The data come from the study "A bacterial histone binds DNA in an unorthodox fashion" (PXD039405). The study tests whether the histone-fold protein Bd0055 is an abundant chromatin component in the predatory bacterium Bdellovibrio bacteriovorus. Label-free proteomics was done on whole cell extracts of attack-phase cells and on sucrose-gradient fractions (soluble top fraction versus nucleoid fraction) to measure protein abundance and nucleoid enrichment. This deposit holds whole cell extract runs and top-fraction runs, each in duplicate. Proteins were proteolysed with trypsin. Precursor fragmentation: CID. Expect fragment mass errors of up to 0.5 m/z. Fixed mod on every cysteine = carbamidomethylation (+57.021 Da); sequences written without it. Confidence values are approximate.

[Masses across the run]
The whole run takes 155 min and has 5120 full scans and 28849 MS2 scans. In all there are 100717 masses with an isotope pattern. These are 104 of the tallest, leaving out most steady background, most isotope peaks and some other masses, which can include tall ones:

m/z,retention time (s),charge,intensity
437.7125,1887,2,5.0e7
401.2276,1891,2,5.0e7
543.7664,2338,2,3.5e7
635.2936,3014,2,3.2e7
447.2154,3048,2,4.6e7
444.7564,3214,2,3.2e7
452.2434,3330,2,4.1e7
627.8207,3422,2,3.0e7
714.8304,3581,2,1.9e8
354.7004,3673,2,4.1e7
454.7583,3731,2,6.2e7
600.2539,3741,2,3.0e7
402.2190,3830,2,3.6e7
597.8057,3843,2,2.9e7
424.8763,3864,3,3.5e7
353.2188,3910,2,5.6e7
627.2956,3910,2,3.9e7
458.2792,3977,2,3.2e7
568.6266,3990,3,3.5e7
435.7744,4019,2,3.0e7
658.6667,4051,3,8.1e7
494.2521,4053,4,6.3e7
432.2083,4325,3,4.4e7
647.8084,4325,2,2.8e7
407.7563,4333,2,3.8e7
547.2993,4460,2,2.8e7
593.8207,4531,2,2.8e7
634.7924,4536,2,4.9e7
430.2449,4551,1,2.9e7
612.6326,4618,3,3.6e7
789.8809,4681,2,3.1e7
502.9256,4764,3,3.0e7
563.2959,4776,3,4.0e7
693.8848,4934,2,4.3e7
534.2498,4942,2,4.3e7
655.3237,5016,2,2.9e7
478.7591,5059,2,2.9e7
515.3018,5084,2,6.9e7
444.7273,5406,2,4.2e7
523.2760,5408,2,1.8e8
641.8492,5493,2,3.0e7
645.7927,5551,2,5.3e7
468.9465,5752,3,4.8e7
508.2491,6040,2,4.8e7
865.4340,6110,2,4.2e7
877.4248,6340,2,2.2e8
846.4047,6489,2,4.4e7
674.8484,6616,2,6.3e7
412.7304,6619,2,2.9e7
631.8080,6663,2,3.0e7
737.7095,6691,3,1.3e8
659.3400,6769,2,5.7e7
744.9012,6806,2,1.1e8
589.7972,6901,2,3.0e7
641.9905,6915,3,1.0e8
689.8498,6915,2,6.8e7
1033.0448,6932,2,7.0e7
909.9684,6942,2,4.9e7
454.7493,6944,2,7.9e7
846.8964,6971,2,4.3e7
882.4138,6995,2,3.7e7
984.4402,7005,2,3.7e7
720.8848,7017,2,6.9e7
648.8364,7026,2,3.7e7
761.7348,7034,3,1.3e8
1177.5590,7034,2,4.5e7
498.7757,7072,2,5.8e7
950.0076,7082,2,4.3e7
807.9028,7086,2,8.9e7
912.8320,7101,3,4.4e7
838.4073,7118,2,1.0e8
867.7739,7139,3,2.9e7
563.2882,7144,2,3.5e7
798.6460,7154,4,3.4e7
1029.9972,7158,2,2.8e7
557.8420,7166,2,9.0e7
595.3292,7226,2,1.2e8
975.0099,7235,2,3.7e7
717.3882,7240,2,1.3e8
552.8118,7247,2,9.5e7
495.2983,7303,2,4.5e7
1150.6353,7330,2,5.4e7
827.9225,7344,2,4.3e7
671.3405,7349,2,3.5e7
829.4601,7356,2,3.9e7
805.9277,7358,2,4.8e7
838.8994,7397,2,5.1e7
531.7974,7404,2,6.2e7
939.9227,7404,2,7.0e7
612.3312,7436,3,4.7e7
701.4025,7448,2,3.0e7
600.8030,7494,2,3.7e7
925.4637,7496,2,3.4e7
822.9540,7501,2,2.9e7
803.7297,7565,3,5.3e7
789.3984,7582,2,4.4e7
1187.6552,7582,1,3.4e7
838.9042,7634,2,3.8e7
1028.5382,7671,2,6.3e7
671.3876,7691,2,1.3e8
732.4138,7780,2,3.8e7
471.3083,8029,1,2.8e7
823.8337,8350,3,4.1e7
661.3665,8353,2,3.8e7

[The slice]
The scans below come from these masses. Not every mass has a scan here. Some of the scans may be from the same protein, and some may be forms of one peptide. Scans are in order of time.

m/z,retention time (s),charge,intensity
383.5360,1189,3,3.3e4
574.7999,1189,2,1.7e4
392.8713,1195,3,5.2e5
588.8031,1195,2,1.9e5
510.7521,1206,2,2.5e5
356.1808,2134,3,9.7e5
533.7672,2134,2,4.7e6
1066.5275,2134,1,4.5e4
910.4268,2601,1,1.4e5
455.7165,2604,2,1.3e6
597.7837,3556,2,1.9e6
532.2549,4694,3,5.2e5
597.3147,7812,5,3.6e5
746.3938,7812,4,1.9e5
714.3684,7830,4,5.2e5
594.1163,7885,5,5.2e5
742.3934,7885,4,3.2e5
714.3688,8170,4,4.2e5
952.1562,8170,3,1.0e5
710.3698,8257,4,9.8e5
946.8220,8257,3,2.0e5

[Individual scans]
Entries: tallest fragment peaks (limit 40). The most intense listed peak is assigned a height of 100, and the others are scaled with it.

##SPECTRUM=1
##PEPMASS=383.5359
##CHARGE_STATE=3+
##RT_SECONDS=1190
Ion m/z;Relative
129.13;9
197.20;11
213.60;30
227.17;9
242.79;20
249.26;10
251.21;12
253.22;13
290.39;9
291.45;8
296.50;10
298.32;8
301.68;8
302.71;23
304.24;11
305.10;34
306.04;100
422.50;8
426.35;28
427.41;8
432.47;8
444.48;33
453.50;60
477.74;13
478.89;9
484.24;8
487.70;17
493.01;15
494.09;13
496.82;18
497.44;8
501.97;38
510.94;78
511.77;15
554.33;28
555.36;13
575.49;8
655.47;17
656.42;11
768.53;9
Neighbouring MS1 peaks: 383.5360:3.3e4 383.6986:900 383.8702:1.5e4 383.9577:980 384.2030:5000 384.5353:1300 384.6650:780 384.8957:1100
ID: KDHLTGAHNR
How sure: near certain, 99%
Lower-ranked matches: -
Annotated peaks: 426.35 y3 | 497.44 y4 | 249.26 y4++ | 554.33 y5 | 655.47 y6 | 768.53 y7 | 453.50 y8++ | 302.71 y8+++ | 510.94 y9++ | 298.32 b5++ | 487.70 b9++ | 444.48 y8-H2O++ | 501.97 y9-H2O++ | 227.17 b2-NH3 | 427.41 y3 isotope | 555.36 y5 isotope

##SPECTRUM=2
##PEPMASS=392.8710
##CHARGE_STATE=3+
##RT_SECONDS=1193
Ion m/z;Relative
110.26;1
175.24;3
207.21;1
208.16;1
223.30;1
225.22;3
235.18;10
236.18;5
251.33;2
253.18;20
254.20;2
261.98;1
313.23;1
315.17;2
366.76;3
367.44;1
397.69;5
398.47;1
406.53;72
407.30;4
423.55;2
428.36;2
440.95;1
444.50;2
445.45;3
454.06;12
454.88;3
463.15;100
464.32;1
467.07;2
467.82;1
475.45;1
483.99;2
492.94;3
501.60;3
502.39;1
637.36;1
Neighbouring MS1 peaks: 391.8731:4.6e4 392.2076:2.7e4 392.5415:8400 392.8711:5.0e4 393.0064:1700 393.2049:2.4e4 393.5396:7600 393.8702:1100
ID: DHLTGAHNRR
How sure: near certain, 99%
Lower-ranked matches: -
Annotated peaks: 175.24 y1 | 445.45 y3 | 406.53 y7++ | 463.15 y8++ | 253.18 b2 | 366.76 b7++ | 428.36 y3-NH3 | 454.06 y8-H2O++ | 235.18 b2-H2O | 492.94 b9-H2O++ | 225.22 a2

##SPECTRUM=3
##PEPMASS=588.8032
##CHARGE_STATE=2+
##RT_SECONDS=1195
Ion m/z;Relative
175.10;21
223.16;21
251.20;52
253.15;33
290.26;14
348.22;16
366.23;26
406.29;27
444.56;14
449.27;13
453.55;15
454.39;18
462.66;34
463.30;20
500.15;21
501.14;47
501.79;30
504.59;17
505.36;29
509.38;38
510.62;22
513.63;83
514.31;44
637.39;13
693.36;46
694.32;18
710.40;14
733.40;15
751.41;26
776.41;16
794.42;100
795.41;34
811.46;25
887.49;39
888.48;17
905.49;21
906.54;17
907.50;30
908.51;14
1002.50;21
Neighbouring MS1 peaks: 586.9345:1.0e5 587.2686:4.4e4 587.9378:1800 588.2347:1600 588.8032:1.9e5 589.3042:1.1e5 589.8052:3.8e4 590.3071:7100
The same neutral mass as scan 2, in a different charge state and at about the same time. Recurring here: scan 2's b2, y1, y7++ and y8++.
ID: DHLTGAHNRR
How sure: very likely, 90%
Lower-ranked matches: -
Annotated peaks: 175.10 y1 | 710.40 y6 | 811.46 y7 | 406.29 y7++ | 462.66 y8++ | 253.15 b2 | 366.23 b3 | 1002.50 b9 | 501.79 b9++ | 693.36 y6-NH3 | 794.42 y7-NH3 | 907.50 y8-NH3 | 348.22 b3-H2O | 449.27 b4-H2O | 694.32 y6-NH3 isotope | 795.41 y7-NH3 isotope | 908.51 y8-NH3 isotope

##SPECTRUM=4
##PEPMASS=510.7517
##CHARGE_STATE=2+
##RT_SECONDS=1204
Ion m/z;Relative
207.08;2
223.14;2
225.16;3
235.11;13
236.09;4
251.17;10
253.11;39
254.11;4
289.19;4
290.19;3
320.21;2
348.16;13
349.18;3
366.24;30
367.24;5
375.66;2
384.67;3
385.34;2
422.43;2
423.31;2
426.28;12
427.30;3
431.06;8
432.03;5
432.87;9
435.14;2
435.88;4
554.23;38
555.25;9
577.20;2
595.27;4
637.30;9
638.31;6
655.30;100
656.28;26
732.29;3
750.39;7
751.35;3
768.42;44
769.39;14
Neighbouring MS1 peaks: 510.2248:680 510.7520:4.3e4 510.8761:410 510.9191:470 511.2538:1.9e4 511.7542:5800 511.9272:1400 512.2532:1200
Against scan 1, this peptide measures about 128.10 Da lighter. Recurring here: that scan's y3, y5, y6 and y7.
ID: DHLTGAHNR
How sure: near certain, 99%
Lower-ranked matches: -
Annotated peaks: 289.19 y2 | 426.28 y3 | 554.23 y5 | 655.30 y6 | 768.42 y7 | 384.67 y7++ | 253.11 b2 | 366.24 b3 | 595.27 b6 | 732.29 b7 | 637.30 y6-H2O | 750.39 y7-H2O | 235.11 b2-H2O | 348.16 b3-H2O | 577.20 b6-H2O | 225.16 a2 | 367.24 b3 isotope | 427.30 y3 isotope | 555.25 y5 isotope | 656.28 y6 isotope | 769.39 y7 isotope

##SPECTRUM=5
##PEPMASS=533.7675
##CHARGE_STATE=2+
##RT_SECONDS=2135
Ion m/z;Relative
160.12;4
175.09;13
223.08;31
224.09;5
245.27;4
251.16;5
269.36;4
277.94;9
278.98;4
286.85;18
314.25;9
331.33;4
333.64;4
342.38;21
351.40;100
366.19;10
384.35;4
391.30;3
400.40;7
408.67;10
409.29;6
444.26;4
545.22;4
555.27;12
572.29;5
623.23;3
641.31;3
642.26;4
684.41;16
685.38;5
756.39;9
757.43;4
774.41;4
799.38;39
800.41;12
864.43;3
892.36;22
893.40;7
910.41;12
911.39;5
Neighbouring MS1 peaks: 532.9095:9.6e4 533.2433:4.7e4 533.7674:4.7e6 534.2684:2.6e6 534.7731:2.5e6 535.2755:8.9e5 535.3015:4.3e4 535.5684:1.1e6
ID: SYDEQIRR
How sure: near certain, 99%
Lower-ranked matches: -
Annotated peaks: 175.09 y1 | 331.33 y2 | 444.26 y3 | 572.29 y4 | 286.85 y4++ | 351.40 y5++ | 408.67 y6++ | 251.16 b2 | 366.19 b3 | 623.23 b5 | 892.36 b7 | 314.25 y2-NH3 | 555.27 y4-NH3 | 684.41 y5-NH3 | 342.38 y5-H2O++ | 799.38 y6-NH3 | 223.08 a2 | 864.43 a7 | 685.38 y5-NH3 isotope | 800.41 y6-NH3 isotope | 893.40 b7 isotope

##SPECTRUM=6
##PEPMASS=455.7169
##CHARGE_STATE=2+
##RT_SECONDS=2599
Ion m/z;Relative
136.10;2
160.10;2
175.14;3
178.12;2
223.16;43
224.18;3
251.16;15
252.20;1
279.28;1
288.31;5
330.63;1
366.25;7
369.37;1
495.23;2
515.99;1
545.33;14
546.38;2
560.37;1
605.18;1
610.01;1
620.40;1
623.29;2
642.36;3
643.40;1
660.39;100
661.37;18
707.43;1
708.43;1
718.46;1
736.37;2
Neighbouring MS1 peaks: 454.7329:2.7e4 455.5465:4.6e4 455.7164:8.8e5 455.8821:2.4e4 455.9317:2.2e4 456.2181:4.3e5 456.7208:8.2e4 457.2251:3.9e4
Against scan 5, the neutral mass is about 156.10 Da lighter. Recurring here: scan 5's b2, b3, b5 and y1. Shifted by that mass: that scan's b7 to 736.37 (b6 here), y3 to 288.31 (y2 here).
ID: SYDEQIR
How sure: near certain, 99%
Lower-ranked matches: -
Annotated peaks: 175.14 y1 | 288.31 y2 | 545.33 y4 | 660.39 y5 | 251.16 b2 | 366.25 b3 | 495.23 b4 | 623.29 b5 | 736.37 b6 | 642.36 y5-H2O | 223.16 a2 | 546.38 y4 isotope | 661.37 y5 isotope

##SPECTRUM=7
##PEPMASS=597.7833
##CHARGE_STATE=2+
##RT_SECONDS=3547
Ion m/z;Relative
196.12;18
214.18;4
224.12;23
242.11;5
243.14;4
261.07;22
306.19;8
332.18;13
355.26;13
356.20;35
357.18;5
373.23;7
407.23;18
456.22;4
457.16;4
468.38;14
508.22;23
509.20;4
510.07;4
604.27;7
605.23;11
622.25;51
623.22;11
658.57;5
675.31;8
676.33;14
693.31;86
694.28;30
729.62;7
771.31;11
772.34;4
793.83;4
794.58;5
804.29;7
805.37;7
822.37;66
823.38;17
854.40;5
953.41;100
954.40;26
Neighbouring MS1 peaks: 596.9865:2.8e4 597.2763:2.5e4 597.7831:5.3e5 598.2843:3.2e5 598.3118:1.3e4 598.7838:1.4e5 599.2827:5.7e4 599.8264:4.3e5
ID: QLMEANTTMR
How sure: near certain, 99%
Lower-ranked matches: -
Annotated peaks: 306.19 y2 | 407.23 y3 | 508.22 y4 | 622.25 y5 | 693.31 y6 | 822.37 y7 | 953.41 y8 | 242.11 b2 | 373.23 b3 | 604.27 y5-H2O | 605.23 y5-NH3 | 675.31 y6-H2O | 676.33 y6-NH3 | 804.29 y7-H2O | 805.37 y7-NH3 | 468.38 y8-H2O++ | 224.12 b2-H2O | 355.26 b3-H2O | 356.20 b3-NH3 | 771.31 b7-NH3 | 214.18 a2 | 357.18 b3-NH3 isotope | 509.20 y4 isotope | 623.22 y5 isotope | 694.28 y6 isotope | 772.34 b7-NH3 isotope | 823.38 y7 isotope | 954.40 y8 isotope

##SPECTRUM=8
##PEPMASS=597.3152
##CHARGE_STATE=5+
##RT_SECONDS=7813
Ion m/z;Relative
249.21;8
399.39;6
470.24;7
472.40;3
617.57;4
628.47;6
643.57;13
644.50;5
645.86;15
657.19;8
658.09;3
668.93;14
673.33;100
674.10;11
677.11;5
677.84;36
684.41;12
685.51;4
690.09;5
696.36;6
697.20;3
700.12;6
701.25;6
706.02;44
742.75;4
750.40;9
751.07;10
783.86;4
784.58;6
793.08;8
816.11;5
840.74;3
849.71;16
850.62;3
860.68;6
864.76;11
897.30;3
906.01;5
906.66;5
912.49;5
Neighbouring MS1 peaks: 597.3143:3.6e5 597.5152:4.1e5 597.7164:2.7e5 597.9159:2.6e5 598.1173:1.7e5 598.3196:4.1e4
ID: YLQLHEIDKDPMTLIIM[Oxidation]DIDFFKK
How sure: near certain, 98%
Lower-ranked matches: -
Annotated peaks: 684.41 y5 | 399.39 y6++ | 912.49 y7 | 643.57 y10++ | 750.40 y12++ | 816.11 y13++ | 864.76 y14++ | 628.47 b10++ | 793.08 b13++ | 849.71 b14++ | 906.01 b15++ | 249.21 a2 | 685.51 y5 isotope

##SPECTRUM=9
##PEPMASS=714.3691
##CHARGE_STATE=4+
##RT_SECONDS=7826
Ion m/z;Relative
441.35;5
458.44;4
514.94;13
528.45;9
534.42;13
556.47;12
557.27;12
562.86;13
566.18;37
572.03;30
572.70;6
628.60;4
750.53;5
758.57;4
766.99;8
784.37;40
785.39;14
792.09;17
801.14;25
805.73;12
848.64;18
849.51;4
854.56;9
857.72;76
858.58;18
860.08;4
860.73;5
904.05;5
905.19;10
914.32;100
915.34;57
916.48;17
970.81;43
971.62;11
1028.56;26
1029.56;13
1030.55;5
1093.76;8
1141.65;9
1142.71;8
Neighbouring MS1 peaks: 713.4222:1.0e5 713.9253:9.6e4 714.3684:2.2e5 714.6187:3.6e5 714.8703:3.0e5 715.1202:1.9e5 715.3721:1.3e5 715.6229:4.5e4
ID: YLQLHEIDKDPM[Oxidation]TLIIMDIDFFK
How sure: near certain, 99%
Lower-ranked matches: -
Annotated peaks: 441.35 y3 | 556.47 y4 | 458.44 y7++ | 1028.56 y8 | 514.94 y8++ | 1141.65 y9 | 750.53 b12++ | 801.14 b13++ | 534.42 b13+++ | 572.03 b14+++ | 914.32 b15++ | 970.81 b16++ | 1093.76 b18++ | 805.73 b20+++ | 905.19 b15-H2O++ | 784.37 y6 or b6 | 848.64 b14-H2O++ or b21-H2O+++ | 857.72 b14++ or y14++ | 1029.56 y8 isotope | 1142.71 y9 isotope

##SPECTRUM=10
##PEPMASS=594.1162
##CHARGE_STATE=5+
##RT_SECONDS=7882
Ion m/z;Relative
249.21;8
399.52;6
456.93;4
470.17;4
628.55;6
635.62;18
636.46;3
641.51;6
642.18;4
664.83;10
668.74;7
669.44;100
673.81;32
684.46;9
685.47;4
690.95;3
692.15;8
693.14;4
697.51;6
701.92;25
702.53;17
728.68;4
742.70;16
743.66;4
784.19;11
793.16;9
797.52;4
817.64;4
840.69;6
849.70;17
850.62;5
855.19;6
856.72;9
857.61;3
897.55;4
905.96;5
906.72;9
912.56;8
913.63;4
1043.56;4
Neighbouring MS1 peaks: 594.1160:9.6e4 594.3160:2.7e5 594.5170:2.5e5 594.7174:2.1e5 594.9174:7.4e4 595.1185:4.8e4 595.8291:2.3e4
Relative to scan 8, the neutral mass is about 15.99 Da lighter. Recurring here: scan 8's b10++, b13++, b14++, y5, y6++ and y7. Shifted by that mass, divided by the ion's charge: scan 8's y10++ to 635.62, y14++ to 856.72.
ID: YLQLHEIDKDPMTLIIMDIDFFKK
How sure: near certain, 99%
Lower-ranked matches: -
Annotated peaks: 684.46 y5 | 797.52 y6 | 399.52 y6++ | 912.56 y7 | 456.93 y7++ | 1043.56 y8 | 635.62 y10++ | 692.15 y11++ | 856.72 y14++ | 690.95 y17+++ | 897.55 b7 | 628.55 b10++ | 793.16 b13++ | 849.70 b14++ | 249.21 a2 | 742.70 y12++ or b12++ | 784.19 b13-H2O++ or b6 | 685.47 y5 isotope | 913.63 y7 isotope

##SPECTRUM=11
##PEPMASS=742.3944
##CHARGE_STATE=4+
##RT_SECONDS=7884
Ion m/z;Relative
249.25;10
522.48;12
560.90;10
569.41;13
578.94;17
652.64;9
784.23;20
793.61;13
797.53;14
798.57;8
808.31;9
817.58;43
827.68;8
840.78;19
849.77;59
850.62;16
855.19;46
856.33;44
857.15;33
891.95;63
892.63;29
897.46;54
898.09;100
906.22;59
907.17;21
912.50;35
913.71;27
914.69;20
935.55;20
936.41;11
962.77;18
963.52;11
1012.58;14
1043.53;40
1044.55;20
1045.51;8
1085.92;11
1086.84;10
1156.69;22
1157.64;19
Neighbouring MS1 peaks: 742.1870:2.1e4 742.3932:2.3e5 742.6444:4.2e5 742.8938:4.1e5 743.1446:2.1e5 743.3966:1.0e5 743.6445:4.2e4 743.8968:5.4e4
Same neutral mass as scan 10, in a different charge state and at about the same time. Recurring here: that scan's b7, b14++, y6, y7 and y8.
ID: YLQLHEIDKDPMTLIIMDIDFFKK
How sure: near certain, 99%
Lower-ranked matches: -
Annotated peaks: 569.41 y4 | 797.53 y6 | 912.50 y7 | 1043.53 y8 | 522.48 y8++ | 578.94 y9++ | 808.31 y13++ | 652.64 y16+++ | 855.19 y21+++ | 897.46 b7 | 1012.58 b8 | 849.77 b14++ | 906.22 b15++ | 962.77 b16++ | 1085.92 b18++ | 249.25 a2 | 1156.69 y9 or y19++ | 798.57 y6 isotope | 1044.55 y8 isotope

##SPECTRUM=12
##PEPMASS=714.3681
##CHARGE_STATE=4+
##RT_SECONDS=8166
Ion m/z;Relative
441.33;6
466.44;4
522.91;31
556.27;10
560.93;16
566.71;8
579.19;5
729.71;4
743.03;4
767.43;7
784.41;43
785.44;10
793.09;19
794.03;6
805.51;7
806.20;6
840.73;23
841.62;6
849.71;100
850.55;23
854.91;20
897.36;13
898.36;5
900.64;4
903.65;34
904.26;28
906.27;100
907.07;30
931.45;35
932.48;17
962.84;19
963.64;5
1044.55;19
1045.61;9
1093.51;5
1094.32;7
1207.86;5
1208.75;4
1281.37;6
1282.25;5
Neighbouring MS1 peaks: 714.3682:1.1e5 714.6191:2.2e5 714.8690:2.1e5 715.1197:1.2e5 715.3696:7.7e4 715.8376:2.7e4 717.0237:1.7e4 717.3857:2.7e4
Same precursor as scan 9, but 6 min later. A modification may sit on another residue here, which would move the fragments between the two sites. The peaks in common include that scan's b18++, y3 and y4.
ID: YLQLHEIDKDPMTLIIM[Oxidation]DIDFFK
How sure: near certain, 99%
Lower-ranked matches: -
Annotated peaks: 441.33 y3 | 556.27 y4 | 931.45 y7 | 466.44 y7++ | 1044.55 y8 | 522.91 y8++ | 793.09 b13++ | 849.71 b14++ | 566.71 b14+++ | 906.27 b15++ | 962.84 b16++ | 1093.51 b18++ | 1207.86 b20++ | 903.65 b22+++ | 840.73 b14-H2O++ | 784.41 y6 or b6 | 932.48 y7 isotope | 1045.61 y8 isotope

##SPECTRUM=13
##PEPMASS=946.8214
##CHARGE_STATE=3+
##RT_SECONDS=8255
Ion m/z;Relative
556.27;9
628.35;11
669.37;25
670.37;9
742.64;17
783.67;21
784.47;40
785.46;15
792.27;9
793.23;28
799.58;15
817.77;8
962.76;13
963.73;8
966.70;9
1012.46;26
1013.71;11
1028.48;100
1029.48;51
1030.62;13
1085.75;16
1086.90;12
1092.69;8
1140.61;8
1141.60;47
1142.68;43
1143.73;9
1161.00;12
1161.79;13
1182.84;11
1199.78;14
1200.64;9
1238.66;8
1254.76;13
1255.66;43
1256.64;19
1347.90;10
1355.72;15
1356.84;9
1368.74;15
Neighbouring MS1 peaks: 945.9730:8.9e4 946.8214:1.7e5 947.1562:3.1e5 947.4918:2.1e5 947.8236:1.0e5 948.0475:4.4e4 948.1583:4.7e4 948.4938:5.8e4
Compared with scan 12, the neutral mass is about 16.00 Da lighter. Recurring here: that scan's b13++, b16++ and y4. Shifted by that mass, divided by the ion's charge: scan 12's b18++ to 1085.75, b20++ to 1199.78, y8 to 1028.48.
ID: YLQLHEIDKDPMTLIIMDIDFFK
How sure: near certain, 99%
Lower-ranked matches: -
Annotated peaks: 556.27 y4 | 669.37 y5 | 1028.48 y8 | 1141.60 y9 | 1254.76 y10 | 1355.72 y11 | 1092.69 y18++ | 1161.00 y19++ | 1012.46 b8 | 1140.61 b9 | 1255.66 b10 | 742.64 b12++ | 793.23 b13++ | 962.76 b16++ | 1085.75 b18++ | 1199.78 b20++ | 1238.66 b10-NH3 | 784.47 y6 or b6 | 670.37 y5 isotope | 1029.48 y8 isotope | 1256.64 b10 isotope | 1356.84 y11 isotope

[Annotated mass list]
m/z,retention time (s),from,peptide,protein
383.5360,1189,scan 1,KDHLTGAHNR,diguanylate cyclase (Q6MN29)
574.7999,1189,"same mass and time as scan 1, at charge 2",KDHLTGAHNR,diguanylate cyclase (Q6MN29)
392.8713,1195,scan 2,DHLTGAHNRR,diguanylate cyclase (Q6MN29)
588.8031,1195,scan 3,DHLTGAHNRR,diguanylate cyclase (Q6MN29)
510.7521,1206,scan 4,DHLTGAHNR,diguanylate cyclase (Q6MN29)
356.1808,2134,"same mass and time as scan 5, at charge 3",SYDEQIRR,diguanylate cyclase (Q6MN29)
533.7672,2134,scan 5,SYDEQIRR,diguanylate cyclase (Q6MN29)
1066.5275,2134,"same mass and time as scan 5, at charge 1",SYDEQIRR,diguanylate cyclase (Q6MN29)
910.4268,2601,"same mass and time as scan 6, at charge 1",SYDEQIR,diguanylate cyclase (Q6MN29)
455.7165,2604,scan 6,SYDEQIR,diguanylate cyclase (Q6MN29)
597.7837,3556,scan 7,QLMEANTTMR,diguanylate cyclase (Q6MN29)
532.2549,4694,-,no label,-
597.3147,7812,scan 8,YLQLHEIDKDPMTLIIM[Oxidation]DIDFFKK,diguanylate cyclase (Q6MN29)
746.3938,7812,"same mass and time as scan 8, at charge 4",YLQLHEIDKDPMTLIIM[Oxidation]DIDFFKK,diguanylate cyclase (Q6MN29)
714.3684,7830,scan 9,YLQLHEIDKDPM[Oxidation]TLIIMDIDFFK,diguanylate cyclase (Q6MN29)
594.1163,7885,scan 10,YLQLHEIDKDPMTLIIMDIDFFKK,diguanylate cyclase (Q6MN29)
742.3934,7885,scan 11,YLQLHEIDKDPMTLIIMDIDFFKK,diguanylate cyclase (Q6MN29)
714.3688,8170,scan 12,YLQLHEIDKDPMTLIIM[Oxidation]DIDFFK,diguanylate cyclase (Q6MN29)
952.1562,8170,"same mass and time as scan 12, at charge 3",YLQLHEIDKDPMTLIIM[Oxidation]DIDFFK,diguanylate cyclase (Q6MN29)
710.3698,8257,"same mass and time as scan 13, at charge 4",YLQLHEIDKDPMTLIIMDIDFFK,diguanylate cyclase (Q6MN29)
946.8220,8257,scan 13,YLQLHEIDKDPMTLIIMDIDFFK,diguanylate cyclase (Q6MN29)

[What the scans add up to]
- Scans 1, 2, 3, 4, 5, 6, 7, 8, 9, 10, 11, 12 and 13: 8 peptides of diguanylate cyclase (Bd1434, Q6MN29). These scans cover residues 230-282 of its 408 residues.